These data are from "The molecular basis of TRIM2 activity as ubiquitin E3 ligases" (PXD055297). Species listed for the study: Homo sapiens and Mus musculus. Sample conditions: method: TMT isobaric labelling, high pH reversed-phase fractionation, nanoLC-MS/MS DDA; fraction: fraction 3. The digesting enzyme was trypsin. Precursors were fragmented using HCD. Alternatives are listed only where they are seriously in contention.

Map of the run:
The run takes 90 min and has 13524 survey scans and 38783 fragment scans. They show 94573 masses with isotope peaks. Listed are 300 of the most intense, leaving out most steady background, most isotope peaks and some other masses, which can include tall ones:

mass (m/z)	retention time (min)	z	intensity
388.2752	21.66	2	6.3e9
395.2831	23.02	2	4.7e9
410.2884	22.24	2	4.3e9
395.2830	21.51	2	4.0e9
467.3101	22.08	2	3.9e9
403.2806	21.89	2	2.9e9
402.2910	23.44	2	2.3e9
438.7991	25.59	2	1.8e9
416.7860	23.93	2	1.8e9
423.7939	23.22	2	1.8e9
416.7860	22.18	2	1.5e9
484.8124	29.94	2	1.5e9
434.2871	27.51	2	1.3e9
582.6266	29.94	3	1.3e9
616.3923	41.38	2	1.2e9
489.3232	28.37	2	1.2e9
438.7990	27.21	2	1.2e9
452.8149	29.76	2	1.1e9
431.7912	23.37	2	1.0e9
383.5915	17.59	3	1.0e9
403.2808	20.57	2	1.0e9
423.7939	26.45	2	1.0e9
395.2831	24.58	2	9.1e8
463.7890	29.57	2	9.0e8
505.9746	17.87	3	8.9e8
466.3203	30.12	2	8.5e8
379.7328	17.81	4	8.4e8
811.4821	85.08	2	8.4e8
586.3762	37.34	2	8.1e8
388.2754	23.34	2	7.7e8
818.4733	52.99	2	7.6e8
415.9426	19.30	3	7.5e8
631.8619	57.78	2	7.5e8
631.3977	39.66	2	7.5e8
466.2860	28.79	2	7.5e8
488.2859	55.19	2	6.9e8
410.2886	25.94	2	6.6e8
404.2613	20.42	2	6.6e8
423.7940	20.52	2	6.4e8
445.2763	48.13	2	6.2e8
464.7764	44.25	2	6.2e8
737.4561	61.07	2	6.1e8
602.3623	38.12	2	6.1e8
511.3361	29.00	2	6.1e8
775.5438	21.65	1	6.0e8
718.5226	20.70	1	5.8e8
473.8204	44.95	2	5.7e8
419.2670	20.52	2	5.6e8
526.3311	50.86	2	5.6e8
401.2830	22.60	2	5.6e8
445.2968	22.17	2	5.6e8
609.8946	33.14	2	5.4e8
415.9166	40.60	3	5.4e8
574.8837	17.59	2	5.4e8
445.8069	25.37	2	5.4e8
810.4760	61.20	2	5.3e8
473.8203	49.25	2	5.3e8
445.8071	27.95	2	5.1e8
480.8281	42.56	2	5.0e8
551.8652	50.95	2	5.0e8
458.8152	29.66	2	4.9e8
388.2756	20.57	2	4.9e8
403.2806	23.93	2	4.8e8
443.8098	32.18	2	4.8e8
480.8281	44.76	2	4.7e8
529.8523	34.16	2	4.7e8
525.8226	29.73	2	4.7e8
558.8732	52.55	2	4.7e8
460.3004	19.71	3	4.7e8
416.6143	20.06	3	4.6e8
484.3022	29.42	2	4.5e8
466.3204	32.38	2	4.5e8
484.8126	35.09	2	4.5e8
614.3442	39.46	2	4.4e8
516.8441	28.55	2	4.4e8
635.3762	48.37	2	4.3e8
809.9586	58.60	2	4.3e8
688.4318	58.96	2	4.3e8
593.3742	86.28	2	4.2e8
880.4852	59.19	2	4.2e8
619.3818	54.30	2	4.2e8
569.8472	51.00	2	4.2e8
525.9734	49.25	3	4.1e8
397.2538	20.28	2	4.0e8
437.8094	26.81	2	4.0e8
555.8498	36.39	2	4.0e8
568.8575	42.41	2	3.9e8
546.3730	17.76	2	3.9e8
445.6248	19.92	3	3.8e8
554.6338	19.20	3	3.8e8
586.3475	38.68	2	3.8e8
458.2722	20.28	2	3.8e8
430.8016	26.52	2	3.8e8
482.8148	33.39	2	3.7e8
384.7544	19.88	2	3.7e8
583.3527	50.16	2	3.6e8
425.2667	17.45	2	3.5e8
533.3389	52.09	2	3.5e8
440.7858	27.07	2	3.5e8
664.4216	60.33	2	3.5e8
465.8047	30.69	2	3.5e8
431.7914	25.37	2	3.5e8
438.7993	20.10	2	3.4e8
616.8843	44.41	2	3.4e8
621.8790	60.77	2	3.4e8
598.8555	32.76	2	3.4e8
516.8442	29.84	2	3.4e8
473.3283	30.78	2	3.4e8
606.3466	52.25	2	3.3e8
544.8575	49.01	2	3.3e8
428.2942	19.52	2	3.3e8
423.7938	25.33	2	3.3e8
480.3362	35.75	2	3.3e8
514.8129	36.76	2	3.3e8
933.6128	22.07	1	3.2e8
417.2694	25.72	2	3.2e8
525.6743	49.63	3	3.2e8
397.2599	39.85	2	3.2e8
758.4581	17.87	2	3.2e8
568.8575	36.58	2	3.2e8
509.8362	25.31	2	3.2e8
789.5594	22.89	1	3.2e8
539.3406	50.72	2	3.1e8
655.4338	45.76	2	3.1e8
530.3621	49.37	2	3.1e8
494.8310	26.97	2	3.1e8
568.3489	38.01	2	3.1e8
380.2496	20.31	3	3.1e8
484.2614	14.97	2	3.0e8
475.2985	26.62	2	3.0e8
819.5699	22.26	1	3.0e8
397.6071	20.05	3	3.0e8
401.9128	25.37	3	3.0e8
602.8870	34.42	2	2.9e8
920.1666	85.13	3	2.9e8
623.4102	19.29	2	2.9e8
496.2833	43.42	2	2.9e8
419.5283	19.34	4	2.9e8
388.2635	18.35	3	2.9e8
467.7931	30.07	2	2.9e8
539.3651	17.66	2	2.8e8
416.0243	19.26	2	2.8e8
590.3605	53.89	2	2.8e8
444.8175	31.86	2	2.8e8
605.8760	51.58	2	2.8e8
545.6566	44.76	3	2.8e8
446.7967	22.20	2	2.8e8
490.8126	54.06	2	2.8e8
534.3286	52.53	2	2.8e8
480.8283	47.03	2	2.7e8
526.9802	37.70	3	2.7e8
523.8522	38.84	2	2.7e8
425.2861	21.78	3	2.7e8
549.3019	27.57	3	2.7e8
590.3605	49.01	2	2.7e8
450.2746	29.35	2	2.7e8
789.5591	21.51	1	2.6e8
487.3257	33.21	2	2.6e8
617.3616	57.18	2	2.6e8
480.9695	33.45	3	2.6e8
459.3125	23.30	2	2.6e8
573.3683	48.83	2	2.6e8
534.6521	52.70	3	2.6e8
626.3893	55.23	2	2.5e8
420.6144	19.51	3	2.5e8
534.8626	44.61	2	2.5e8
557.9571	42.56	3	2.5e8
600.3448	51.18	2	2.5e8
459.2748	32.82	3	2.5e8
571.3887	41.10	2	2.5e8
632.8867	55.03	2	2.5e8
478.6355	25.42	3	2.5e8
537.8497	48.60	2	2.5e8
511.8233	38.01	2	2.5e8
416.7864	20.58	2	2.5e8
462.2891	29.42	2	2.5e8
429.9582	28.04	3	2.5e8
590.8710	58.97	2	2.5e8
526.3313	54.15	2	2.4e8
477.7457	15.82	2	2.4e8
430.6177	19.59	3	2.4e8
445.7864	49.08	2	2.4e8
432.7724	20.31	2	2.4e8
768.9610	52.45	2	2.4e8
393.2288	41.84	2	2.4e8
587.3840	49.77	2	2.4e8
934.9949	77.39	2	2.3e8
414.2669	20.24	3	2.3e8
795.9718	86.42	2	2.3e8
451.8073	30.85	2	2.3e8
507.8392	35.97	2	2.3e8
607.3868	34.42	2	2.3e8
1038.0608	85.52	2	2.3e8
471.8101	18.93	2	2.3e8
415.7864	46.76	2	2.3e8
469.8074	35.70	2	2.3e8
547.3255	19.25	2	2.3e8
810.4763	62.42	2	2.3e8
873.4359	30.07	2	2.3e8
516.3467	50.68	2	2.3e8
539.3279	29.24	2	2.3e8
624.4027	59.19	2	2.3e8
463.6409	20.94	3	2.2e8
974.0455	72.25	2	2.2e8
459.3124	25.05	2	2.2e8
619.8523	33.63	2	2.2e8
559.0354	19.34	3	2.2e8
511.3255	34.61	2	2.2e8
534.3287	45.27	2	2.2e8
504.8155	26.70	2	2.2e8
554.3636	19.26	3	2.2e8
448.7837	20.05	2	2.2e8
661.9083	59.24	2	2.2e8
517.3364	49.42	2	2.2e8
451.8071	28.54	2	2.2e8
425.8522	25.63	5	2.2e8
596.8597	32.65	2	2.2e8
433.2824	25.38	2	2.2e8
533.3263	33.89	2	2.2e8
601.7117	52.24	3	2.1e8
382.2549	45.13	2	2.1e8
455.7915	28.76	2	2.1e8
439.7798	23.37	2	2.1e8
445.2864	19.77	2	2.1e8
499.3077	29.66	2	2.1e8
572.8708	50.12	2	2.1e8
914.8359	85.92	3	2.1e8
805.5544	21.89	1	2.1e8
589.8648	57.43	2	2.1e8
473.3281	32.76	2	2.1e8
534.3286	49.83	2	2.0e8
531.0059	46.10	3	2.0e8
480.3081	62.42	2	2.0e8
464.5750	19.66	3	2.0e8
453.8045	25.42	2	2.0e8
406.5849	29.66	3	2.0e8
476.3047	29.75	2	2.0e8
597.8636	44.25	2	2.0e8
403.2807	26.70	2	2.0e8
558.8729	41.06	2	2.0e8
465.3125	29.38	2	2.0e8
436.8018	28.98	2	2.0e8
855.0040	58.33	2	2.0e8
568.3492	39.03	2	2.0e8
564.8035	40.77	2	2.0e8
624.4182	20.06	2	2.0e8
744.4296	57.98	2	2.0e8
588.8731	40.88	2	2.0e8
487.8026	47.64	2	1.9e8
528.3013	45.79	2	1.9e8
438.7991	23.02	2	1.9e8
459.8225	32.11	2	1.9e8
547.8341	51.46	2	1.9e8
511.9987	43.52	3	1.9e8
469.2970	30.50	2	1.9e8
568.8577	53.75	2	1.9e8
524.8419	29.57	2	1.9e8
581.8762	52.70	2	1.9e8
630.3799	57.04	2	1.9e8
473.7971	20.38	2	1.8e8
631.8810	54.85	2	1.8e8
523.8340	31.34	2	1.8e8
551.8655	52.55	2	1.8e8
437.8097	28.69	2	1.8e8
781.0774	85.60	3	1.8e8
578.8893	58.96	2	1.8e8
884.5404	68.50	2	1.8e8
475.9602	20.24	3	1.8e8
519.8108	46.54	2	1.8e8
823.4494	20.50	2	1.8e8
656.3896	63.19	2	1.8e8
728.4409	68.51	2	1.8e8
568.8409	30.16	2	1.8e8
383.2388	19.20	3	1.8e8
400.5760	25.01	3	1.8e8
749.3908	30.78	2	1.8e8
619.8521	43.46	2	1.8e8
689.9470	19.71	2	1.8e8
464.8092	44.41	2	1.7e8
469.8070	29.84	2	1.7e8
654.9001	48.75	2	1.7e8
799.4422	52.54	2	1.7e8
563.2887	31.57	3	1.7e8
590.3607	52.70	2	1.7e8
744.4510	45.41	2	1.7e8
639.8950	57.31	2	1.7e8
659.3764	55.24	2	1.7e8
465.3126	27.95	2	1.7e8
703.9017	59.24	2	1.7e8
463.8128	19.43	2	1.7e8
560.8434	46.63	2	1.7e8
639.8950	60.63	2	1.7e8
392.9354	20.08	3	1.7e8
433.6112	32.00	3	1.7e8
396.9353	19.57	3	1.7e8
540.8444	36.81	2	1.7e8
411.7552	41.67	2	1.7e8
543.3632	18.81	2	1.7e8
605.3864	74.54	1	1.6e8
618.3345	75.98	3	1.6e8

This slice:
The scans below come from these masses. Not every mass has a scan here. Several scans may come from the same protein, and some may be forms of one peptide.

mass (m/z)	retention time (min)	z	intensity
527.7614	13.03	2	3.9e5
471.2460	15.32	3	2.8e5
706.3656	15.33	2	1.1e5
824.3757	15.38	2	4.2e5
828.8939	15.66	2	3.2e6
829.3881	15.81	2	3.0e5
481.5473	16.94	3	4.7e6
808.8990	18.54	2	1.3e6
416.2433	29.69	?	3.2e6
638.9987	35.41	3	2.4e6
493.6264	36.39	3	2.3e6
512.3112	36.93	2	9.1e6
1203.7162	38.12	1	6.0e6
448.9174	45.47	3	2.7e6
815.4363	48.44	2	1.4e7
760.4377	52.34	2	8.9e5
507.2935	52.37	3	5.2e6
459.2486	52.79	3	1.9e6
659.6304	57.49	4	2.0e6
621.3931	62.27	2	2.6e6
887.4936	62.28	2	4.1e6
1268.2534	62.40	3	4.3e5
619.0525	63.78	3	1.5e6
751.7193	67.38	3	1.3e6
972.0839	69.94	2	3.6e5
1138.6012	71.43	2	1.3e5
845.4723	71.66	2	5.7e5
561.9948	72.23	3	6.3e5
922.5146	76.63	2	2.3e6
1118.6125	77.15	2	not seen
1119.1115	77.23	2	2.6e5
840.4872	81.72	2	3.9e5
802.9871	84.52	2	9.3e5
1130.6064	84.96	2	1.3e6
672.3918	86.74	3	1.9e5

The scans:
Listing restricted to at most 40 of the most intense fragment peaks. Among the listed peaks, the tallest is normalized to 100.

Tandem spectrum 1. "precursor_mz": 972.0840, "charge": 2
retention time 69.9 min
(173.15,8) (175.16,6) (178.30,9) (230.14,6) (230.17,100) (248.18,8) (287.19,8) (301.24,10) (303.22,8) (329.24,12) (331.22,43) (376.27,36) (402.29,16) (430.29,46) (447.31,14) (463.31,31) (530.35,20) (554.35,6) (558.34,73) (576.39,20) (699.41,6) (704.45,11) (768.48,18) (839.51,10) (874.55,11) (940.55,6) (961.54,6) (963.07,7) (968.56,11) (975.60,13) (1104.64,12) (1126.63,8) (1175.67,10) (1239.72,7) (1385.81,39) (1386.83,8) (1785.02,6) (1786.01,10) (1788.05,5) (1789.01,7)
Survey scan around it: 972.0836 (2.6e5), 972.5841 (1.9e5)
Peaks accounted for: 376.27 [y1]; 463.31 [y2]; 576.39 [y3]; 704.45 [y4]; 874.55 [y6]; 975.60 [y7]; 1104.64 [y8]; 1175.67 [y9]; 1385.81 [y11]; 331.22 [b1]; 430.29 [b2]; 558.34 [b3]; 768.48 [b5]; 839.51 [b6]; 968.56 [b7]; 1126.63 [b9]; 1239.72 [b10]; 303.22 [a1]; 402.29 [a2]; 530.35 [a3]; 963.07 [precursor-H2O 2+]; 230.17 [whole tag]
Match: [TMT6plex]-TVQPLAETGLQLSK[TMT6plex]
Confidence in the match: almost certain
Source protein: Acyl-CoA dehydrogenase family member 11 (Acad11, Q80XL6)

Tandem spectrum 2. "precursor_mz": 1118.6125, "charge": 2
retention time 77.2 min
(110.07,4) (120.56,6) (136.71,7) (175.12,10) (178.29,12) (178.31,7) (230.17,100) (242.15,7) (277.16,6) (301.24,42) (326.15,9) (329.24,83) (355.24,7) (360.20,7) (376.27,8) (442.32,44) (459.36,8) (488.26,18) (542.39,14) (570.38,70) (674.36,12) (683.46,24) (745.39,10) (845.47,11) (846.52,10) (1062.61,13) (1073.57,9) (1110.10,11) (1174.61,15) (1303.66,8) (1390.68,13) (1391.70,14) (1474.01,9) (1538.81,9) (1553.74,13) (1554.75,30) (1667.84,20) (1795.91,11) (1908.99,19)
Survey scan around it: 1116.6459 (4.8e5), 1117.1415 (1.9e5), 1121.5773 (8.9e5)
Peaks accounted for: 175.12 [y1]; 360.20 [y3]; 488.26 [y5]; 674.36 [y7]; 745.39 [y8]; 1073.57 [y12]; 1174.61 [y13]; 1303.66 [y14]; 1390.68 [y15]; 1553.74 [y16]; 329.24 [b1]; 442.32 [b2]; 570.38 [b3]; 683.46 [b4]; 846.52 [b5]; 1062.61 [b7]; 301.24 [a1]; 542.39 [a3]; 1110.10 [precursor-NH3 2+]; 242.15 [int. LQ]; 230.17 [whole tag]
Match: [TMT6plex]-VLQLYSETGTAVASVGAGQR
Confidence in the match: almost certain
Source protein: Alanine--tRNA ligase, mitochondrial (Aars2, Q14CH7)

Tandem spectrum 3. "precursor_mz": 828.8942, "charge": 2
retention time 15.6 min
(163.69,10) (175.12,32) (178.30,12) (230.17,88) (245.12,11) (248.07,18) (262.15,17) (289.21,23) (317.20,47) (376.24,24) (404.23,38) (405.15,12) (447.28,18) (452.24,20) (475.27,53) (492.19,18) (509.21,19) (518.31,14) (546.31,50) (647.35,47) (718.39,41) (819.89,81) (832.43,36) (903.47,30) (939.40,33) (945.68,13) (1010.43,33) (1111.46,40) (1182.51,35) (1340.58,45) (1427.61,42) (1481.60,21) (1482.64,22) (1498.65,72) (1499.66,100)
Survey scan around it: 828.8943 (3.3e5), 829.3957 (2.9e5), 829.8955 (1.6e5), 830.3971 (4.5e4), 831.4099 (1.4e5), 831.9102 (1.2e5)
Peaks accounted for: 175.12 [y1]; 262.15 [y2]; 509.21 [y4]; 939.40 [y9]; 1010.43 [y10]; 1111.46 [y11]; 1182.51 [y12]; 1340.58 [y14]; 317.20 [b1]; 404.23 [b2]; 475.27 [b3]; 546.31 [b4]; 647.35 [b5]; 718.39 [b6]; 832.43 [b7]; 903.47 [b8]; 1482.64 [b14]; 245.12 [y2-NH3]; 405.15 [y3-NH3]; 492.19 [y4-NH3]; 289.21 [a1]; 376.24 [a2]; 447.28 [a3]; 518.31 [a4]; 819.89 [precursor-H2O 2+]; 248.07 [int. SC[Carbamidomethyl]]; 230.17 [whole tag]
Match: [TMT6plex]-SSAATANASSASC[Carbamidomethyl]SR
Confidence in the match: almost certain
Source protein: Cytoskeleton-associated protein 4 (Ckap4, Q8BMK4)

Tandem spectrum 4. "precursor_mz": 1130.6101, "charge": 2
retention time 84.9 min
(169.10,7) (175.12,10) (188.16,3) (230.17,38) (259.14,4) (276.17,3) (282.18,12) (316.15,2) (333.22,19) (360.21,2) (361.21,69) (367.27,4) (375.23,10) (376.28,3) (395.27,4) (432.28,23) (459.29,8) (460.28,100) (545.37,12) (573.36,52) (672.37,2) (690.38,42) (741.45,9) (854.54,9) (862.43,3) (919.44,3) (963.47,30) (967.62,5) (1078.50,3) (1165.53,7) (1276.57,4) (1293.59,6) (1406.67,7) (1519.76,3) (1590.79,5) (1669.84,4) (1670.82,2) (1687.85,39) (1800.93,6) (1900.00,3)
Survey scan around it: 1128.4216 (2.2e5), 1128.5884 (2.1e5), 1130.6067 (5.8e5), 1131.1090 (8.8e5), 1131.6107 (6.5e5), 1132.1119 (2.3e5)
Peaks accounted for: 175.12 [y1]; 276.17 [y2]; 375.23 [y3]; 690.38 [y6]; 862.43 [y8]; 963.47 [y9]; 1078.50 [y10]; 1165.53 [y11]; 1293.59 [y12]; 1406.67 [y13]; 1519.76 [y14]; 1590.79 [y15]; 1687.85 [y16]; 1800.93 [y17]; 1900.00 [y18]; 361.21 [b1]; 460.28 [b2]; 573.36 [b3]; 741.45 [b5]; 854.54 [b6]; 967.62 [b7]; 259.14 [y2-NH3]; 672.37 [y6-H2O]; 1276.57 [y12-NH3]; 1669.84 [y16-H2O]; 1670.82 [y16-NH3]; 333.22 [a1]; 432.28 [a2]; 545.37 [a3]; 169.10 [int. PA]; 282.18 [int. IPA]; 316.15 [int. SVE]; 395.27 [int. IPAL]; 230.17 [whole tag]
Match: [TMT6plex]-MVIPALIQSDTGDSVEVTR
Confidence in the match: almost certain
Source protein: HEAT repeat-containing protein 1 (Heatr1, G3X9B1)

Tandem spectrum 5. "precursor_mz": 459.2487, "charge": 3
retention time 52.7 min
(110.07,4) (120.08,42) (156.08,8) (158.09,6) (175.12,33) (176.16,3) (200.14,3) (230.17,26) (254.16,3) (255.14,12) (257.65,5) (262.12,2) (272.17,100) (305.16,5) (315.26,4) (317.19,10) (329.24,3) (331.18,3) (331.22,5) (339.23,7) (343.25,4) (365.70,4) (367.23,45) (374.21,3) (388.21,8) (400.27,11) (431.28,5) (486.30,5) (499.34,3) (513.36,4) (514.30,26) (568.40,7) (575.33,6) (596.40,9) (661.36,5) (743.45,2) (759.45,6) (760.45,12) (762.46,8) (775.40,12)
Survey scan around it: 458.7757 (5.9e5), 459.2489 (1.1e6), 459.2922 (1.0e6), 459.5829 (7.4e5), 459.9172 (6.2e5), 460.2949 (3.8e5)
Peaks accounted for: 175.12 [y1]; 272.17 [y2]; 367.23 [b1]; 514.30 [b2]; 257.65 [b2 2+]; 661.36 [b3]; 331.18 [b3 2+]; 775.40 [b4]; 388.21 [b4 2+]; 158.09 [y1-NH3]; 254.16 [y2-H2O]; 255.14 [y2-NH3]; 339.23 [a1]; 486.30 [a2]; 262.12 [int. FN]; 110.07 [immonium H]; 120.08 [immonium F]; 230.17 [whole tag]
Match: [TMT6plex]-HFFNITDPR
Confidence in the match: almost certain
Source protein: Sideroflexin-2 (Sfxn2, Q925N2)

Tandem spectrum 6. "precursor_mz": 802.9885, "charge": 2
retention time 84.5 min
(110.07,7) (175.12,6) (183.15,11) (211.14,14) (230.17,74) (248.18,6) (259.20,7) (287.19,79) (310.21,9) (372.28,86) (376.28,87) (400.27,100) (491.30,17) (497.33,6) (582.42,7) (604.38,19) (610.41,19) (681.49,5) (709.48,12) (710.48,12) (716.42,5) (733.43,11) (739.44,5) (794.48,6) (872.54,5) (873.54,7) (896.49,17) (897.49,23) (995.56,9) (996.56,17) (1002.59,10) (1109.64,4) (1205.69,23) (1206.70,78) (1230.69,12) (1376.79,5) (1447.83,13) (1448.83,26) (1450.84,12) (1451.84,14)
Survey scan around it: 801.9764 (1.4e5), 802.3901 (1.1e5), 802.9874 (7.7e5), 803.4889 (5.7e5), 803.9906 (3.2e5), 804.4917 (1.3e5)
Peaks accounted for: 376.28 [y1]; 491.30 [y2]; 604.38 [y3]; 733.43 [y4]; 896.49 [y5]; 995.56 [y6]; 1205.69 [y8]; 287.19 [b1]; 400.27 [b2]; 497.33 [b3]; 610.41 [b4]; 709.48 [b5]; 872.54 [b6]; 259.20 [a1]; 372.28 [a2]; 582.42 [a4]; 681.49 [a5]; 794.48 [precursor-NH3 2+]; 183.15 [int. IP-CO]; 211.14 [int. IP]; 310.21 [int. PIV]; 230.17 [whole tag]
Match: [TMT6plex]-GIPIVYELDK[TMT6plex]
Confidence in the match: almost certain
Source protein: Phosphoglycerate mutase 1 (Pgam1, Q9DBJ1) (or a close relative)

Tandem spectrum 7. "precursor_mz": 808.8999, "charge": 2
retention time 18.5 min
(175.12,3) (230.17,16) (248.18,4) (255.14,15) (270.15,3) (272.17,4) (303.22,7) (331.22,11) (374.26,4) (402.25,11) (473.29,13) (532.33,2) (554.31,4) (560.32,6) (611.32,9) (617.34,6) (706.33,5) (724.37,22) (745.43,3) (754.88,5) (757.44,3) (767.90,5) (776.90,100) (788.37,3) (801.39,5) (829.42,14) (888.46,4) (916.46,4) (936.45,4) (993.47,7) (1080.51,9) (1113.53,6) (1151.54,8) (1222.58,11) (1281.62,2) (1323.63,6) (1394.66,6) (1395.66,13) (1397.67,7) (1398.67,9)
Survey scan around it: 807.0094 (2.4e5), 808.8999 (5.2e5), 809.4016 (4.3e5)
Peaks accounted for: 175.12 [y1]; 272.17 [y2]; 554.31 [y6]; 788.37 [y8]; 331.22 [b1]; 402.25 [b2]; 473.29 [b3]; 560.32 [b4]; 617.34 [b5]; 829.42 [b7]; 916.46 [b8]; 255.14 [y2-NH3]; 724.37 [y8-CH4SO]; 936.45 [y10-CH4SO]; 993.47 [y11-CH4SO]; 1080.51 [y12-CH4SO]; 1151.54 [y13-CH4SO]; 1222.58 [y14-CH4SO]; 1113.53 [b11-CH4SO]; 1281.62 [b13-CH4SO]; 303.22 [a1]; 374.26 [a2]; 532.33 [a4]; 888.46 [a8]; 776.90 [precursor-CH4SO 2+]; 230.17 [whole tag]
Match: [TMT6plex]-TAASGPDSM[Oxidation]GGPAPR
Confidence in the match: almost certain
Source protein: Protein YIF1A (Yif1a, Q91XB7)

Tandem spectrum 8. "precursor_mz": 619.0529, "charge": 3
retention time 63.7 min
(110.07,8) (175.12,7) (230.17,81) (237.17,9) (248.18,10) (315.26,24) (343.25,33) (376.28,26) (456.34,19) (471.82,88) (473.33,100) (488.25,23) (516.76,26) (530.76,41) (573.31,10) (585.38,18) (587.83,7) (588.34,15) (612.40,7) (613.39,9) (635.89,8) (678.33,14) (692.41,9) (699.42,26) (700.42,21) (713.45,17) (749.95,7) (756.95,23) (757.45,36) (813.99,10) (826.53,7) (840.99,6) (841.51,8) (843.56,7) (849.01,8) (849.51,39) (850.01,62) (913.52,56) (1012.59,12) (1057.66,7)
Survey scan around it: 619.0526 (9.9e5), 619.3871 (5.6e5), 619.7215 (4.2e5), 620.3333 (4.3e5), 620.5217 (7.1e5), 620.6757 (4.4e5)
Peaks accounted for: 376.28 [y1]; 473.33 [y2]; 237.17 [y2 2+]; 843.56 [y5]; 471.82 [y6 2+]; 1057.66 [y7]; 635.89 [y9 2+]; 700.42 [y10 2+]; 756.95 [y11 2+]; 343.25 [b1]; 456.34 [b2]; 585.38 [b3]; 699.42 [b4]; 913.52 [b6]; 1012.59 [b7]; 612.40 [y3-NH3]; 713.45 [y4-NH3]; 826.53 [y5-NH3]; 315.26 [a1]; 230.17 [whole tag]; 757.45 [y11 2+ 13C]
Match: [TMT6plex]-IIENVDVITRPK[TMT6plex]
Confidence in the match: almost certain
Source protein: Actin-related protein 8 (Actr8, Q8R2S9)

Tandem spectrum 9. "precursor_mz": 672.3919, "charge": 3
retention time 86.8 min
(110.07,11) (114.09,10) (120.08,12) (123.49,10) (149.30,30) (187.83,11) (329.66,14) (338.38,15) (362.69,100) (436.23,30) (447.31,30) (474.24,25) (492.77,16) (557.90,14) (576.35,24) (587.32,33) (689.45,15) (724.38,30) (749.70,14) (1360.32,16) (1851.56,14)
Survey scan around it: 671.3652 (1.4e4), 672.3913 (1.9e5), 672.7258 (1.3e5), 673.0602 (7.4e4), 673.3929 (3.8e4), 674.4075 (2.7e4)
Peaks accounted for: 447.31 [y2]; 576.35 [y3]; 689.45 [y4]; 474.24 [b2]; 587.32 [b3]; 724.38 [b4]; 362.69 [b4 2+]; 436.23 [b5 2+]; 492.77 [b6 2+]; 110.07 [immonium H]; 120.08 [immonium F]
Match: [TMT6plex]-EDIHFILQTLEAK[TMT6plex]
Confidence in the match: almost certain
Source protein: Ribonuclease P protein subunit p38 (Rpp38, Q80UU2)

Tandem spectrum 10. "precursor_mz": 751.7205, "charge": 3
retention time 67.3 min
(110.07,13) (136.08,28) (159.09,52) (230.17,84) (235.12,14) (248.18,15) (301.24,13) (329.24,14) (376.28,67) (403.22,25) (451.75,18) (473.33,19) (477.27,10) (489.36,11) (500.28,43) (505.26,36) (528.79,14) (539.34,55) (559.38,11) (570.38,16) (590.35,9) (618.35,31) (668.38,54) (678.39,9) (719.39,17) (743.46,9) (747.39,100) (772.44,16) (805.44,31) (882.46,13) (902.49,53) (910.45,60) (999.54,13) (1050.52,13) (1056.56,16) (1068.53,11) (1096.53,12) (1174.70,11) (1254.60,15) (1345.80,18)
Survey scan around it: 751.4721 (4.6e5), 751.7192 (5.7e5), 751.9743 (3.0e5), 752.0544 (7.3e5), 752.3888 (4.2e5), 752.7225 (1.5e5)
Peaks accounted for: 376.28 [y1]; 539.34 [y2]; 668.38 [y3]; 805.44 [y4]; 403.22 [y4 2+]; 902.49 [y5]; 451.75 [y5 2+]; 999.54 [y6]; 500.28 [y6 2+]; 1056.56 [y7]; 528.79 [y7 2+]; 505.26 [b3]; 618.35 [b4]; 747.39 [b5]; 910.45 [b6]; 1096.53 [b7]; 1254.60 [b9]; 477.27 [a3]; 590.35 [a4]; 719.39 [a5]; 882.46 [a6]; 1068.53 [a7]; 235.12 [int. PH]; 110.07 [immonium H]; 136.08 [immonium Y]; 159.09 [immonium W]; 230.17 [whole tag]
Match: [TMT6plex]-SGMIEYWTGPPHEYK[TMT6plex]
Confidence in the match: almost certain
Source protein: Peptidylprolyl isomerase domain and WD repeat-containing protein 1 (Ppwd1, Q8CEC6)

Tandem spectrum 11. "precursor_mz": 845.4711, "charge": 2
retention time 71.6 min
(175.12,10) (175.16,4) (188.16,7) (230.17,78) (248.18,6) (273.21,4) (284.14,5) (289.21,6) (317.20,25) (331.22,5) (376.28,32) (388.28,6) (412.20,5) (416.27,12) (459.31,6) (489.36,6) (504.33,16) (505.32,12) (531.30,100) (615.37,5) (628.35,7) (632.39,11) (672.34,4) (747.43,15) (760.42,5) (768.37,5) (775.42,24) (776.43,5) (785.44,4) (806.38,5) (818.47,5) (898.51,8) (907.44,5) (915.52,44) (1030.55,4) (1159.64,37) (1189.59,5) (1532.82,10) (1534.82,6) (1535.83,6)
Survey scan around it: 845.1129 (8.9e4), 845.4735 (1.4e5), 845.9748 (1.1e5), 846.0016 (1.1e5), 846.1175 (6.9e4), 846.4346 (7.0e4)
Peaks accounted for: 376.28 [y1]; 504.33 [y2]; 632.39 [y3]; 818.47 [y4]; 915.52 [y5]; 1159.64 [y7]; 317.20 [b1]; 416.27 [b2]; 531.30 [b3]; 628.35 [b4]; 775.42 [b5]; 615.37 [y3-NH3]; 898.51 [y5-NH3]; 289.21 [a1]; 388.28 [a2]; 747.43 [a5]; 284.14 [int. PW]; 412.20 [int. PWQ]; 230.17 [whole tag]
Match: [TMT6plex]-SVDPFPWQQK[TMT6plex]
Confidence in the match: almost certain
Source protein: LIM domain kinase 2 (Limk2, O54785)

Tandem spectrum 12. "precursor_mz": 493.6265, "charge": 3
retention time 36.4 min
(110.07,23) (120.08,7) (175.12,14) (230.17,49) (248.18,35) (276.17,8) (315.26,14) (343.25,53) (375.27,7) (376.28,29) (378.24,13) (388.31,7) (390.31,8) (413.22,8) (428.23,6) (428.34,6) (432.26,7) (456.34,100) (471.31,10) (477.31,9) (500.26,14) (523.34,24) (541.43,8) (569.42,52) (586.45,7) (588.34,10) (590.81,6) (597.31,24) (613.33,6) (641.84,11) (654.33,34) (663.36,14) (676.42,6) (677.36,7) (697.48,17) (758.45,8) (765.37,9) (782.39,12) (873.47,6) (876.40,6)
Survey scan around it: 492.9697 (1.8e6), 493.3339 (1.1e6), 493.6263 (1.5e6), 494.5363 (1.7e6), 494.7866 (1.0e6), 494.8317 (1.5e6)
Peaks accounted for: 175.12 [y1]; 276.17 [y2]; 413.22 [y3]; 500.26 [y4]; 597.31 [y5]; 654.33 [y6]; 782.39 [y7]; 343.25 [b1]; 456.34 [b2]; 569.42 [b3]; 697.48 [b4]; 765.37 [y7-NH3]; 315.26 [a1]; 428.34 [a2]; 541.43 [a3]; 110.07 [immonium H]; 230.17 [whole tag]
Match: [TMT6plex]-LLIQQGPSHTR
Confidence in the match: almost certain
Source protein: Ankyrin repeat and SAM domain-containing protein 1A (Anks1a, P59672)

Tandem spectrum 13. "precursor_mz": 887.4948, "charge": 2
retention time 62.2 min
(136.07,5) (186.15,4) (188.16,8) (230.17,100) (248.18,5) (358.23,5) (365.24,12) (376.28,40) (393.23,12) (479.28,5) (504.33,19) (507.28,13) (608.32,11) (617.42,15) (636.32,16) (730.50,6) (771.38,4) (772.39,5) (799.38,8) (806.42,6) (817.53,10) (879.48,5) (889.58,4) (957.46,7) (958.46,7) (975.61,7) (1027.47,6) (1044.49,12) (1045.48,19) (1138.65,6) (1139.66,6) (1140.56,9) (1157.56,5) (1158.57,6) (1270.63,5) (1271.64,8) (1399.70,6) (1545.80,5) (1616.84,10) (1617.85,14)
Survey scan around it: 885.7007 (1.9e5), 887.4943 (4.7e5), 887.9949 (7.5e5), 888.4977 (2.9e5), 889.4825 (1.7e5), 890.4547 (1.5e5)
Peaks accounted for: 376.28 [y1]; 504.33 [y2]; 617.42 [y3]; 730.50 [y4]; 817.53 [y5]; 975.61 [y7]; 1138.65 [y8]; 393.23 [b1]; 507.28 [b2]; 636.32 [b3]; 799.38 [b4]; 957.46 [b6]; 1044.49 [b7]; 1157.56 [b8]; 1270.63 [b9]; 1027.47 [b7-NH3]; 1140.56 [b8-NH3]; 365.24 [a1]; 479.28 [a2]; 608.32 [a3]; 136.07 [immonium Y]; 230.17 [whole tag]; 958.46 [b6 13C]; 1139.66 [y8 13C]; 1271.64 [b9 13C]
Match: [TMT6plex]-YNEYSASLLQK[TMT6plex]
Confidence in the match: almost certain
Source protein: HEAT repeat-containing protein 1 (Heatr1, G3X9B1)

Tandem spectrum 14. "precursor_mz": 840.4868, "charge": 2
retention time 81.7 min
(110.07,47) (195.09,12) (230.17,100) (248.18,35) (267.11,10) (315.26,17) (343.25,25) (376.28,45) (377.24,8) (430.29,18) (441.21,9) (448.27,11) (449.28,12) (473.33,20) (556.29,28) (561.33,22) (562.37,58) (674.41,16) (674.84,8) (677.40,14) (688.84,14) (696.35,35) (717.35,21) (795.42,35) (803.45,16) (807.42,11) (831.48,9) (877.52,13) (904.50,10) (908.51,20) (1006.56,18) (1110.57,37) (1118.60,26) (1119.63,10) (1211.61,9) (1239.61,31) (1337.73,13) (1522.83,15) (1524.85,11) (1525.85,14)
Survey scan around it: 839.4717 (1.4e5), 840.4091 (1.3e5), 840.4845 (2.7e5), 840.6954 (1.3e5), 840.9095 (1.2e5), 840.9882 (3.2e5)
Peaks accounted for: 376.28 [y1]; 562.37 [y3]; 677.40 [y4]; 877.52 [y6]; 1006.56 [y7]; 1337.73 [y10]; 343.25 [b1]; 430.29 [b2]; 674.41 [b4]; 803.45 [b5]; 904.50 [b6]; 1118.60 [b8]; 315.26 [a1]; 831.48 [precursor-H2O 2+]; 230.17 [whole tag]
Match: [TMT6plex]-LSMLETVDSVK[TMT6plex]
Confidence in the match: almost certain
Source protein: Pyridoxal phosphate homeostasis protein (Plpbp, Q9Z2Y8)

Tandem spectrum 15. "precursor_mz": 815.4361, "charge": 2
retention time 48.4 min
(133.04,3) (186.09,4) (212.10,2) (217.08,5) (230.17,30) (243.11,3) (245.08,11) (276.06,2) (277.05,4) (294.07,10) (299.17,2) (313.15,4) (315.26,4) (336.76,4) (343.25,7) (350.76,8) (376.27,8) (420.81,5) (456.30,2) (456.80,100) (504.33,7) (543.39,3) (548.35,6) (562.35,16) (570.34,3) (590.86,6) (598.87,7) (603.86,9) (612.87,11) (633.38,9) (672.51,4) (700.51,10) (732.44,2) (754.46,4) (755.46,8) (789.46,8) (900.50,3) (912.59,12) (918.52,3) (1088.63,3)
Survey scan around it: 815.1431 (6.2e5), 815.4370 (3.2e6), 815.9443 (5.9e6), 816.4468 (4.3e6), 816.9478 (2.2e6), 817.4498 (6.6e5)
Peaks accounted for: 376.27 [y1]; 504.33 [y2]; 633.38 [y3]; 732.44 [y4]; 789.46 [y5]; 245.08 [b2]; 900.50 [y6-NH3]; 217.08 [a2]; 230.17 [whole tag]
Match: DELGQGLQGVEQK[TMT6plex]
Confidence in the match: highly likely
Source protein: Cytoskeleton-associated protein 4 (Ckap4, Q8BMK4)

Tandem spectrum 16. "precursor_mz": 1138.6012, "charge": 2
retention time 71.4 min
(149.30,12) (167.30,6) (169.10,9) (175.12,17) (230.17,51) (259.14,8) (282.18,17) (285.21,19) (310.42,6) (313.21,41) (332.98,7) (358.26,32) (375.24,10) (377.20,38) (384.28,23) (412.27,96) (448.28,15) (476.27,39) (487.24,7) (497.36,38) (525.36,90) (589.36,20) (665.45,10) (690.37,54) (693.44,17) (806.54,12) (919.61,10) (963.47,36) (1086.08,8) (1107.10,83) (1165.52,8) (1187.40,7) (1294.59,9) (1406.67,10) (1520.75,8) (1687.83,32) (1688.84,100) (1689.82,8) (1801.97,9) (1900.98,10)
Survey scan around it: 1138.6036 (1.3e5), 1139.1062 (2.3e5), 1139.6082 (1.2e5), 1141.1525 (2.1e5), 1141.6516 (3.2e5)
Relative to scan 4, this peptide measures about 15.98 Da heavier. Shared peaks include that scan's y1, y3, y6, y9, y11, y13 and y16. Shifted by that mass: that scan's b2 to 476.27, b3 to 589.36.
Peaks accounted for: 175.12 [y1]; 375.24 [y3]; 690.37 [y6]; 963.47 [y9]; 1165.52 [y11]; 1406.67 [y13]; 1687.83 [y16]; 377.20 [b1]; 476.27 [b2]; 589.36 [b3]; 259.14 [y2-NH3]; 487.24 [y4-NH3]; 412.27 [b2-CH4SO]; 525.36 [b3-CH4SO]; 919.61 [b7-CH4SO]; 448.28 [a2]; 282.18 [int. IPA]; 230.17 [whole tag]
Match: [TMT6plex]-M[Oxidation]VIPALIQSDTGDSVEVTR
Confidence in the match: almost certain
Source protein: HEAT repeat-containing protein 1 (Heatr1, G3X9B1)

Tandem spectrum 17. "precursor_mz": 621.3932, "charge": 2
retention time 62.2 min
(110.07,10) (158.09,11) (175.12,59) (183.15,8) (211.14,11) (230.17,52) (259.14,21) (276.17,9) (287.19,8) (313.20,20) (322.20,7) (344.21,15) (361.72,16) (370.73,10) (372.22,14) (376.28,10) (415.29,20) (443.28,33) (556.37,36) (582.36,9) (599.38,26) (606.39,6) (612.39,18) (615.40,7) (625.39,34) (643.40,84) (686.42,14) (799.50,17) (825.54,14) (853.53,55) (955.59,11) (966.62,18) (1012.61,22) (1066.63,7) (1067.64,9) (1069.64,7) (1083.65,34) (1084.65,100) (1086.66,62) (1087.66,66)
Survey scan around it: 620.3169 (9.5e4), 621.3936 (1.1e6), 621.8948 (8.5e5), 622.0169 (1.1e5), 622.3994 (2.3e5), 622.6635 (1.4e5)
Peaks accounted for: none made
Match: unknown

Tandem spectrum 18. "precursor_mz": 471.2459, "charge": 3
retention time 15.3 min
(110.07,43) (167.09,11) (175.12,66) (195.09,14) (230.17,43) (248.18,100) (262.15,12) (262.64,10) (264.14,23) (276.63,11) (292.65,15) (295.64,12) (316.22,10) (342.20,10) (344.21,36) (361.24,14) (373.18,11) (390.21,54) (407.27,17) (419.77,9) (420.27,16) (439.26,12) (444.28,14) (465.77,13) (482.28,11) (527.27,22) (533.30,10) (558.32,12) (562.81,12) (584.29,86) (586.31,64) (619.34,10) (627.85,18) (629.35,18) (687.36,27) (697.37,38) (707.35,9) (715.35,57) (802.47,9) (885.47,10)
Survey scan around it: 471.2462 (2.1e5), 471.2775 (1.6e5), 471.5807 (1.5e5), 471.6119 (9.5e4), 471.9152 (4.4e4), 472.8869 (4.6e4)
Peaks accounted for: 175.12 [y1]; 390.21 [y3]; 527.27 [y4]; 264.14 [y4 2+]; 584.29 [y5]; 292.65 [y5 2+]; 697.37 [y6]; 344.21 [b1]; 586.31 [b3]; 715.35 [b4]; 373.18 [y3-NH3]; 316.22 [a1]; 444.28 [a2]; 558.32 [a3]; 687.36 [a4]; 167.09 [int. GH-CO]; 195.09 [int. GH]; 110.07 [immonium H]; 230.17 [whole tag]
Match: [TMT6plex]-NQNELGHSQR
Confidence in the match: almost certain
Source protein: Sideroflexin-2 (Sfxn2, Q925N2)

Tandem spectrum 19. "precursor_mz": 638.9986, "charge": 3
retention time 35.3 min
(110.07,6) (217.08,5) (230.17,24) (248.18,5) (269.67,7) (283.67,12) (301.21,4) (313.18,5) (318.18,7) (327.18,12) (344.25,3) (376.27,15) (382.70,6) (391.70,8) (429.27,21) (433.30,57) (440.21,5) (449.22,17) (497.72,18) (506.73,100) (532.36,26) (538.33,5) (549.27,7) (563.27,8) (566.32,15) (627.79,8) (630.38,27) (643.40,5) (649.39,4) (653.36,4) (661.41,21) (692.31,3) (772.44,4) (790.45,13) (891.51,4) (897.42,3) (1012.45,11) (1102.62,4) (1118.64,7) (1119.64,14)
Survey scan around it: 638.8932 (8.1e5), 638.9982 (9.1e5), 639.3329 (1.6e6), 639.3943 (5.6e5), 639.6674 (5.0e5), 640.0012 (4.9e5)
Peaks accounted for: 376.27 [y1]; 433.30 [y2]; 532.36 [y3]; 661.41 [y4]; 790.45 [y5]; 301.21 [b1]; 429.27 [b2]; 566.32 [b3]; 283.67 [b3 2+]; 653.36 [b4]; 327.18 [b4 2+]; 391.70 [b5 2+]; 897.42 [b6]; 449.22 [b6 2+]; 1012.45 [b7]; 506.73 [b7 2+]; 563.27 [b8 2+]; 627.79 [b9 2+]; 692.31 [b10 2+]; 643.40 [y4-H2O]; 772.44 [y5-H2O]; 318.18 [b4-H2O 2+]; 382.70 [b5-H2O 2+]; 440.21 [b6-H2O 2+]; 497.72 [b7-H2O 2+]; 538.33 [a3]; 217.08 [int. SE]; 110.07 [immonium H]; 230.17 [whole tag]
Match: [TMT6plex]-AQHSEDDLEEVGK[TMT6plex]
Confidence in the match: almost certain
Source protein: HEAT repeat-containing protein 1 (Heatr1, G3X9B1)

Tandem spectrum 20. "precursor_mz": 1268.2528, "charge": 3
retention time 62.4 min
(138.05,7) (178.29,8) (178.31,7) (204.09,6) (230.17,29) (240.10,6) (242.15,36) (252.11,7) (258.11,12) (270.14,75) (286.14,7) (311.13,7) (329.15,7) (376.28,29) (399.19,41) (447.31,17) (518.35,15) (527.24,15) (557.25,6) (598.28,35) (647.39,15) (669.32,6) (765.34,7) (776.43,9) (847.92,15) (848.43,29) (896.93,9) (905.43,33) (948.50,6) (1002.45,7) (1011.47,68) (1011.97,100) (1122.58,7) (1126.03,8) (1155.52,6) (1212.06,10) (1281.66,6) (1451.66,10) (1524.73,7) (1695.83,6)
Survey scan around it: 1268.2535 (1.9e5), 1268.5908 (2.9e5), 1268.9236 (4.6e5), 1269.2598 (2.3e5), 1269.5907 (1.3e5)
Peaks accounted for: 376.28 [y1]; 447.31 [y2]; 518.35 [y3]; 647.39 [y4]; 776.43 [y5]; 1122.58 [y9]; 847.92 [y14 2+]; 905.43 [y15 2+]; 1011.47 [y17 2+]; 270.14 [b3]; 399.19 [b4]; 527.24 [b5]; 598.28 [b6]; 669.32 [b7]; 242.15 [a3]; 240.10 [int. EQ-H2O]; 252.11 [int. GGH]; 258.11 [int. EQ]; 286.14 [int. GVE]; 311.13 [int. EQA-H2O]; 329.15 [int. EQA]; 230.17 [whole tag]; 1011.97 [y17 2+ 13C]
Match: [Acetyl]-AGVEQAASFGGHLNGDLDPDDREEGTSSTAEEAAK[TMT6plex]
Confidence in the match: highly likely
Source protein: Methionine aminopeptidase 2 (Metap2, O08663)

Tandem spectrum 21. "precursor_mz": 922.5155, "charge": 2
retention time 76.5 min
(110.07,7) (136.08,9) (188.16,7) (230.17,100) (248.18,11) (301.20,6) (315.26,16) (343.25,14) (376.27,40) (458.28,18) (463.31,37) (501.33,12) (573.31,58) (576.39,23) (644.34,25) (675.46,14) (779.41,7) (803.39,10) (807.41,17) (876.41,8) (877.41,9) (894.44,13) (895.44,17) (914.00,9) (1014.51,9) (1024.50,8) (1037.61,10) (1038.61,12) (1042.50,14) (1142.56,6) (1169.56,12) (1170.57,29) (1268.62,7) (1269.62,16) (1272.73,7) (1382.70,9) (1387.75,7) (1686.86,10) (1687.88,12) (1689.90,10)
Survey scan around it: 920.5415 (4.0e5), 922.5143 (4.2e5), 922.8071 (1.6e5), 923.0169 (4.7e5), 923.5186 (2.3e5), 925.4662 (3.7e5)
Peaks accounted for: 376.27 [y1]; 463.31 [y2]; 576.39 [y3]; 675.46 [y4]; 1037.61 [y7]; 343.25 [b1]; 458.28 [b2]; 573.31 [b3]; 644.34 [b4]; 807.41 [b5]; 894.44 [b6]; 1169.56 [b8]; 1268.62 [b9]; 315.26 [a1]; 779.41 [a5]; 914.00 [precursor-NH3 2+]; 136.08 [immonium Y]; 230.17 [whole tag]; 1038.61 [y7 13C]
Match: [TMT6plex]-LDDAYSFQVISK[TMT6plex]
Confidence in the match: almost certain
Source protein: HEAT repeat-containing protein 1 (Heatr1, G3X9B1)

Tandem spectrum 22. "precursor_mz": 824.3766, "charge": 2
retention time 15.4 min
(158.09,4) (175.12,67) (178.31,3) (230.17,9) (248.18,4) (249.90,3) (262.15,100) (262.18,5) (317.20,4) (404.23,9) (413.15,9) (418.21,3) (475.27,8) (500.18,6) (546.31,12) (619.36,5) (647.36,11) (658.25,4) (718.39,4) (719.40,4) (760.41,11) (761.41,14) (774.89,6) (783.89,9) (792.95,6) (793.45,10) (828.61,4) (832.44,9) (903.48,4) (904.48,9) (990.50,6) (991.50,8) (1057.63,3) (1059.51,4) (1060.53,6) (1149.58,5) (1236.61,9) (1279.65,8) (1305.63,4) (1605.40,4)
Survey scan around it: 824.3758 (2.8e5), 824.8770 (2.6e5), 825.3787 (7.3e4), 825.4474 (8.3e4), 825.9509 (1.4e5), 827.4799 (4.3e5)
Against scan 3, this peptide measures about 9.04 Da lighter. Recurring here: scan 3's b3, b4, b5, b6, b7, b8, y1 and y2. Moved by the same mass: scan 3's y4 to 500.18.
Peaks accounted for: 175.12 [y1]; 262.15 [y2]; 413.15 [y3]; 500.18 [y4]; 658.25 [y6]; 317.20 [b1]; 404.23 [b2]; 475.27 [b3]; 546.31 [b4]; 647.36 [b5]; 718.39 [b6]; 832.44 [b7]; 903.48 [b8]; 990.50 [b9]; 158.09 [y1-NH3]; 1059.51 [b10-H2O]; 1060.53 [b10-NH3]; 619.36 [a5]; 230.17 [whole tag]; 991.50 [b9 13C]
Match: [TMT6plex]-SSAATANASSASC[Trioxidation]SR
Confidence in the match: highly likely
Source protein: Cytoskeleton-associated protein 4 (Ckap4, Q8BMK4)

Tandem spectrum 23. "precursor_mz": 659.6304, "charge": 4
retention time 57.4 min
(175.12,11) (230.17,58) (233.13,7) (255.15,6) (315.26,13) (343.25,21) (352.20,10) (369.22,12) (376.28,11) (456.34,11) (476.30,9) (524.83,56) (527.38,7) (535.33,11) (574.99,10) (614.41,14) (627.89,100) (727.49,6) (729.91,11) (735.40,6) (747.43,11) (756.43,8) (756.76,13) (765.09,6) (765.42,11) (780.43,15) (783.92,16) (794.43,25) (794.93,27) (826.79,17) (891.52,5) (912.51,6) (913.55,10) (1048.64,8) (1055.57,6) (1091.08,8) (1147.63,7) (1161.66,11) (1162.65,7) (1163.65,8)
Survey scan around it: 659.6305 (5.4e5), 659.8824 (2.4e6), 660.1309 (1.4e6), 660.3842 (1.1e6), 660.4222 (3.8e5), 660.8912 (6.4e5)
Peaks accounted for: 175.12 [y1]; 369.22 [y3]; 476.30 [y6 2+]; 1048.64 [y7]; 524.83 [y7 2+]; 735.40 [y10 2+]; 783.92 [y11 2+]; 574.99 [y12 3+]; 765.09 [y18 3+]; 343.25 [b1]; 456.34 [b2]; 527.38 [b3]; 614.41 [b4]; 727.49 [b5]; 913.55 [b7]; 535.33 [b8 2+]; 729.91 [b11 2+]; 794.43 [b12 2+]; 756.43 [b16 3+]; 255.15 [y2-NH3]; 352.20 [y3-NH3]; 315.26 [a1]; 230.17 [whole tag]; 756.76 [b16 3+ 13C]; 765.42 [y18 3+ 13C]; 794.93 [b12 2+ 13C]
Match: [TMT6plex]-IIASLADRPYEEPPQK[TMT6plex]PPR
Confidence in the match: almost certain
Source protein: Ankyrin repeat and SAM domain-containing protein 1A (Anks1a, P59672)

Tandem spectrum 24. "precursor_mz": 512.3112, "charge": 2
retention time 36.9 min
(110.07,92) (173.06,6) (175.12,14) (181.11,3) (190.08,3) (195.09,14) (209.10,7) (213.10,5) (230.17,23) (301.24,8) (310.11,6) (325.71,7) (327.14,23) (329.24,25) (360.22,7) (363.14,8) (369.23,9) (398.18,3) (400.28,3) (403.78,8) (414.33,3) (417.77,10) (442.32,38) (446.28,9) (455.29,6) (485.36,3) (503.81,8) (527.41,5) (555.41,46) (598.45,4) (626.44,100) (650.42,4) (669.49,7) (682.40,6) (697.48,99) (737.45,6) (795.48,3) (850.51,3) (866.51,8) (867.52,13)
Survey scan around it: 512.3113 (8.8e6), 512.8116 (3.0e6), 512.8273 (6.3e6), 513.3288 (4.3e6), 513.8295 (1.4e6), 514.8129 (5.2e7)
Peaks accounted for: 190.08 [y2]; 327.14 [y3]; 398.18 [y4]; 329.24 [b1]; 442.32 [b2]; 555.41 [b3]; 626.44 [b4]; 697.48 [b5]; 417.77 [b6 2+]; 446.28 [b7 2+]; 173.06 [y2-NH3]; 310.11 [y3-NH3]; 301.24 [a1]; 414.33 [a2]; 527.41 [a3]; 598.45 [a4]; 669.49 [a5]; 181.11 [int. AH-CO]; 195.09 [int. HG]; 209.10 [int. AH]; 110.07 [immonium H]; 230.17 [whole tag]
Match: [TMT6plex]-VLIAAHGN
Confidence in the match: almost certain
Source protein: Phosphoglycerate mutase 1 (Pgam1, Q9DBJ1) (or a close relative)

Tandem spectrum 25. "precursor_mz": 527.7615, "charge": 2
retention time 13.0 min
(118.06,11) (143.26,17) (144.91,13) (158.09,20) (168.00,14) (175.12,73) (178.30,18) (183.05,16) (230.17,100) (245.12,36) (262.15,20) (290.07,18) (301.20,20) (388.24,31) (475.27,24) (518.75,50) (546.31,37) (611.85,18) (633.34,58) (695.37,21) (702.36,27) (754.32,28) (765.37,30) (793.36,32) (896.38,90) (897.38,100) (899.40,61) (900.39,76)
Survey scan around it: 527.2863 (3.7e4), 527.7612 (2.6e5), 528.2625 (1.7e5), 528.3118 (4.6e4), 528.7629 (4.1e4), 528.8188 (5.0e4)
Peaks accounted for: 175.12 [y1]; 262.15 [y2]; 754.32 [y7]; 388.24 [b2]; 475.27 [b3]; 546.31 [b4]; 633.34 [b5]; 793.36 [b6]; 158.09 [y1-NH3]; 245.12 [y2-NH3]; 518.75 [precursor-H2O 2+]; 230.17 [whole tag]
Match: [TMT6plex]-ASSASC[Carbamidomethyl]SR
Confidence in the match: almost certain
Source protein: Cytoskeleton-associated protein 4 (Ckap4, Q8BMK4)

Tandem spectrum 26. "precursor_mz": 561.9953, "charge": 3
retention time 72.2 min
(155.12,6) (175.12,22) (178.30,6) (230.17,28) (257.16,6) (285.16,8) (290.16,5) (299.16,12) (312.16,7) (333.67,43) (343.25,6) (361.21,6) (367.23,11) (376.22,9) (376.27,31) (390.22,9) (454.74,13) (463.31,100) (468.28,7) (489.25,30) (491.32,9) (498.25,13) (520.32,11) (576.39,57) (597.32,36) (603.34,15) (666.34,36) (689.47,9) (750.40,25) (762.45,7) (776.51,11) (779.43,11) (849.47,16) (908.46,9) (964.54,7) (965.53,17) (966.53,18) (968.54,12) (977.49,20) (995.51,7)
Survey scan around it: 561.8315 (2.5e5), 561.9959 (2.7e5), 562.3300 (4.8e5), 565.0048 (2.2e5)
Peaks accounted for: 376.27 [y1]; 463.31 [y2]; 576.39 [y3]; 689.47 [y4]; 776.51 [y5]; 367.23 [b1]; 468.28 [b2]; 597.32 [b3]; 299.16 [b3 2+]; 666.34 [b4]; 333.67 [b4 2+]; 779.43 [b5]; 390.22 [b5 2+]; 908.46 [b6]; 454.74 [b6 2+]; 995.51 [b7]; 498.25 [b7 2+]; 290.16 [b3-H2O 2+]; 977.49 [b7-H2O]; 489.25 [b7-H2O 2+]; 312.16 [int. ES[Dehydrated]L]; 230.17 [whole tag]
Match: [TMT6plex]-HTES[Dehydrated]LESLLSK[TMT6plex]
Confidence in the match: highly likely
Source protein: Cytoskeleton-associated protein 4 (Ckap4, Q8BMK4)

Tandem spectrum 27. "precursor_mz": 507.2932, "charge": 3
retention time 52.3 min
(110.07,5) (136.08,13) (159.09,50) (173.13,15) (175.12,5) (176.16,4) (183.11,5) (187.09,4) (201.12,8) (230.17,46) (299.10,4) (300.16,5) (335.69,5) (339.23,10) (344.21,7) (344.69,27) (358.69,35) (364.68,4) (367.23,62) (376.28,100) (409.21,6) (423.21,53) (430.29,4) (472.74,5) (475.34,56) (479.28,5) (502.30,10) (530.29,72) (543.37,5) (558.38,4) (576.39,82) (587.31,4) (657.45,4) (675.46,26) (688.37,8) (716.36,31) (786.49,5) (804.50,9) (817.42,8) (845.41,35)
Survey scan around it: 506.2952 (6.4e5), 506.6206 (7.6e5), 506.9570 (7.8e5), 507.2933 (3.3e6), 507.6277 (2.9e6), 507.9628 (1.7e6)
Peaks accounted for: 376.28 [y1]; 475.34 [y2]; 576.39 [y3]; 675.46 [y4]; 804.50 [y5]; 367.23 [b1]; 530.29 [b2]; 716.36 [b3]; 358.69 [b3 2+]; 845.41 [b4]; 423.21 [b4 2+]; 472.74 [b5 2+]; 558.38 [y3-H2O]; 657.45 [y4-H2O]; 786.49 [y5-H2O]; 339.23 [a1]; 502.30 [a2]; 688.37 [a3]; 817.42 [a4]; 173.13 [int. VT-CO]; 183.11 [int. VT-H2O]; 201.12 [int. VT]; 110.07 [immonium H]; 136.08 [immonium Y]; 159.09 [immonium W]; 230.17 [whole tag]
Match: [TMT6plex]-HYWEVTVK[TMT6plex]
Confidence in the match: almost certain
Source protein: SPRY domain-containing protein 4 (Spryd4, Q91WK1)

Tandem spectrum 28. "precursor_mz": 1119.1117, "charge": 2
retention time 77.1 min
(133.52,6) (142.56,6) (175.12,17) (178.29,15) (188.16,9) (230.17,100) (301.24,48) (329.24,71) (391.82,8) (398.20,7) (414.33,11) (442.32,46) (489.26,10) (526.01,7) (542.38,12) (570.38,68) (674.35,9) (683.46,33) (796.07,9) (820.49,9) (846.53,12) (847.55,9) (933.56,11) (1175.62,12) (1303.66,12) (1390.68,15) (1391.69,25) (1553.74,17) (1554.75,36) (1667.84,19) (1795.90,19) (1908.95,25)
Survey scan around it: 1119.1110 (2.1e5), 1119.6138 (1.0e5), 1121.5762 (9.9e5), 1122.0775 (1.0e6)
Peaks accounted for: 175.12 [y1]; 674.35 [y7]; 1303.66 [y14]; 1390.68 [y15]; 1553.74 [y16]; 329.24 [b1]; 442.32 [b2]; 570.38 [b3]; 683.46 [b4]; 846.53 [b5]; 933.56 [b6]; 301.24 [a1]; 414.33 [a2]; 542.38 [a3]; 230.17 [whole tag]; 1391.69 [y15 13C]; 1554.75 [y16 13C]
Match: [TMT6plex]-VLQLYSETGTAVASVGAGQR with an M+1 precursor
Confidence in the match: highly likely
Source protein: Alanine--tRNA ligase, mitochondrial (Aars2, Q14CH7)

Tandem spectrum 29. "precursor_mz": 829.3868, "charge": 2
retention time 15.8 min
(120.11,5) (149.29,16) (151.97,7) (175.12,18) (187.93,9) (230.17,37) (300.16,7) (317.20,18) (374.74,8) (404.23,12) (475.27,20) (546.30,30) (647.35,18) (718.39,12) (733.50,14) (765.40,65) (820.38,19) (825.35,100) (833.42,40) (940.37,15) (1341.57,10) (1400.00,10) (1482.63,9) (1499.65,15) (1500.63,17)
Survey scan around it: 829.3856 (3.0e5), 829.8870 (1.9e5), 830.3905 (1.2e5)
Against scan 3, this peptide measures about 0.99 Da heavier. Shared peaks include scan 3's b1, b2, b3, b4, b5, b6 and y1. Shifted by that mass: scan 3's b7 to 833.42, y9 to 940.37, y14 to 1341.57.
Peaks accounted for: 175.12 [y1]; 825.35 [y8]; 940.37 [y9]; 1341.57 [y14]; 317.20 [b1]; 404.23 [b2]; 475.27 [b3]; 546.30 [b4]; 647.35 [b5]; 718.39 [b6]; 833.42 [b7]; 820.38 [precursor-H2O 2+]; 230.17 [whole tag]
Match: [TMT6plex]-SSAATAN[Deamidated]ASSASC[Carbamidomethyl]SR
Confidence in the match: almost certain
Source protein: Cytoskeleton-associated protein 4 (Ckap4, Q8BMK4)

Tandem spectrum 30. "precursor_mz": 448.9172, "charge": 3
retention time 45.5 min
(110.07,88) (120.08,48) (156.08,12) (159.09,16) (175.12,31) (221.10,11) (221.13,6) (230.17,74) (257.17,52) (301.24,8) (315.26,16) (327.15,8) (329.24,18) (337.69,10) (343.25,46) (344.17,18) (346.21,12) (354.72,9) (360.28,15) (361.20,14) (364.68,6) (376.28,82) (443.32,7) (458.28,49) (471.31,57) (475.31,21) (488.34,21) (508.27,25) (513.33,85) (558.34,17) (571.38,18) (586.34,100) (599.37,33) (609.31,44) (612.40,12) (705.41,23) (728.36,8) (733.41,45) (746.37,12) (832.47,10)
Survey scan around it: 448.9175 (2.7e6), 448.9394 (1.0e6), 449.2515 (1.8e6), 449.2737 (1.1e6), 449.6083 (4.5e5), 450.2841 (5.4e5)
Peaks accounted for: 175.12 [y1]; 361.20 [y2]; 508.27 [y3]; 609.31 [y4]; 746.37 [y5]; 343.25 [b1]; 471.31 [b2]; 599.37 [b3]; 344.17 [y2-NH3]; 728.36 [y5-H2O]; 364.68 [y5-H2O 2+]; 315.26 [a1]; 443.32 [a2]; 571.38 [a3]; 110.07 [immonium H]; 120.08 [immonium F]; 159.09 [immonium W]; 230.17 [whole tag]
Match: [TMT6plex]-LQQHTFWR
Confidence in the match: almost certain
Source protein: HEAT repeat-containing protein 1 (Heatr1, G3X9B1)
Probable co-eluting peptide: [TMT6plex]-VEQFVHK[TMT6plex]/3 at m/z 448.94, with 376.28 [y1]; 458.28 [b2]; 513.33 [y2]; 586.34 [b3]; 612.40 [y3]; 733.41 [b4]; 832.47 [b5]

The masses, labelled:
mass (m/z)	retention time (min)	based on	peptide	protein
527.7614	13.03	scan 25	[TMT6plex]-ASSASC[Carbamidomethyl]SR	Ckap4
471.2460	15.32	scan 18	[TMT6plex]-NQNELGHSQR	Sfxn2
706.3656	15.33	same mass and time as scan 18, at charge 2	[TMT6plex]-NQNELGHSQR	Sfxn2
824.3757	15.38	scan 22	[TMT6plex]-SSAATANASSASC[Trioxidation]SR	Ckap4
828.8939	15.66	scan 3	[TMT6plex]-SSAATANASSASC[Carbamidomethyl]SR	Ckap4
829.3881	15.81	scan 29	[TMT6plex]-SSAATAN[Deamidated]ASSASC[Carbamidomethyl]SR	Ckap4
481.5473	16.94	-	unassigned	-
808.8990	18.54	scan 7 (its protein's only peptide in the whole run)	[TMT6plex]-TAASGPDSM[Oxidation]GGPAPR	Yif1a (rests on one peptide)
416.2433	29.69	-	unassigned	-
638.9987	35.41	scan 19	[TMT6plex]-AQHSEDDLEEVGK[TMT6plex]	Heatr1
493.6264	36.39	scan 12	[TMT6plex]-LLIQQGPSHTR	Anks1a
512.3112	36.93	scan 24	[TMT6plex]-VLIAAHGN	Pgam1 (or a close relative)
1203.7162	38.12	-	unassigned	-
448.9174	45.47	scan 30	[TMT6plex]-LQQHTFWR	Heatr1
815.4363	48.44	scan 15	DELGQGLQGVEQK[TMT6plex]	Ckap4
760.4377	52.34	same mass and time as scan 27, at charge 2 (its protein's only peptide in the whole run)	[TMT6plex]-HYWEVTVK[TMT6plex]	Spryd4 (rests on one peptide)
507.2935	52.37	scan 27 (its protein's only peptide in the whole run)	[TMT6plex]-HYWEVTVK[TMT6plex]	Spryd4 (rests on one peptide)
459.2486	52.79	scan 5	[TMT6plex]-HFFNITDPR	Sfxn2
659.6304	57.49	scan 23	[TMT6plex]-IIASLADRPYEEPPQK[TMT6plex]PPR	Anks1a
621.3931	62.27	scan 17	unassigned	-
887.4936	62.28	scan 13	[TMT6plex]-YNEYSASLLQK[TMT6plex]	Heatr1
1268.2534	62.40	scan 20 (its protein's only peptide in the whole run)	[Acetyl]-AGVEQAASFGGHLNGDLDPDDREEGTSSTAEEAAK[TMT6plex]	Metap2 (rests on one peptide)
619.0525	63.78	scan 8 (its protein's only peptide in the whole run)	[TMT6plex]-IIENVDVITRPK[TMT6plex]	Actr8 (rests on one peptide)
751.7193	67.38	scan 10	[TMT6plex]-SGMIEYWTGPPHEYK[TMT6plex]	Ppwd1
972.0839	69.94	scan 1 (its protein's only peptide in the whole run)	[TMT6plex]-TVQPLAETGLQLSK[TMT6plex]	Acad11 (rests on one peptide)
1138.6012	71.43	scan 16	[TMT6plex]-M[Oxidation]VIPALIQSDTGDSVEVTR	Heatr1
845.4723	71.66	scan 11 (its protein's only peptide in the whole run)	[TMT6plex]-SVDPFPWQQK[TMT6plex]	Limk2 (rests on one peptide)
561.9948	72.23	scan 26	[TMT6plex]-HTES[Dehydrated]LESLLSK[TMT6plex]	Ckap4
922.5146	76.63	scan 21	[TMT6plex]-LDDAYSFQVISK[TMT6plex]	Heatr1
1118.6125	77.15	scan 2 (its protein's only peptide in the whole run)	[TMT6plex]-VLQLYSETGTAVASVGAGQR	Aars2 (rests on one peptide)
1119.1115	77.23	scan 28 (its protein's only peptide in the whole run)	[TMT6plex]-VLQLYSETGTAVASVGAGQR with an M+1 precursor	Aars2 (rests on one peptide)
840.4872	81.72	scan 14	[TMT6plex]-LSMLETVDSVK[TMT6plex]	Plpbp
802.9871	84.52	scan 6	[TMT6plex]-GIPIVYELDK[TMT6plex]	Pgam1 (or a close relative)
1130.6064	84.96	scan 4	[TMT6plex]-MVIPALIQSDTGDSVEVTR	Heatr1
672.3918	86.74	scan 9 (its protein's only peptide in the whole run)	[TMT6plex]-EDIHFILQTLEAK[TMT6plex]	Rpp38 (rests on one peptide)

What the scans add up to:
- Scans 3, 15, 22, 25, 26 and 29: 4 peptides of Cytoskeleton-associated protein 4 (Ckap4, Q8BMK4). These scans cover residues 67-81, 128-140 and 410-420 of its 575 residues.
- Scans 4, 13, 16, 19, 21 and 30: 5 peptides of HEAT repeat-containing protein 1 (Heatr1, G3X9B1). These scans cover residues 1067-1077, 1337-1348, 1352-1370, 1626-1633 and 1878-1890 of its 2143 residues.
- Scans 5 and 18: 2 peptides of Sideroflexin-2 (Sfxn2, Q925N2). These scans cover residues 26-34 and 210-219 of its 322 residues.
- Scans 6 and 24: 2 peptides of Phosphoglycerate mutase 1 (Pgam1, Q9DBJ1). These scans cover residues 181-188 and 213-222 of its 254 residues. Each could also come from a close relative.
- Scans 12 and 23: 2 peptides of Ankyrin repeat and SAM domain-containing protein 1A (Anks1a, P59672). These scans cover residues 127-137 and 841-859 of its 1150 residues.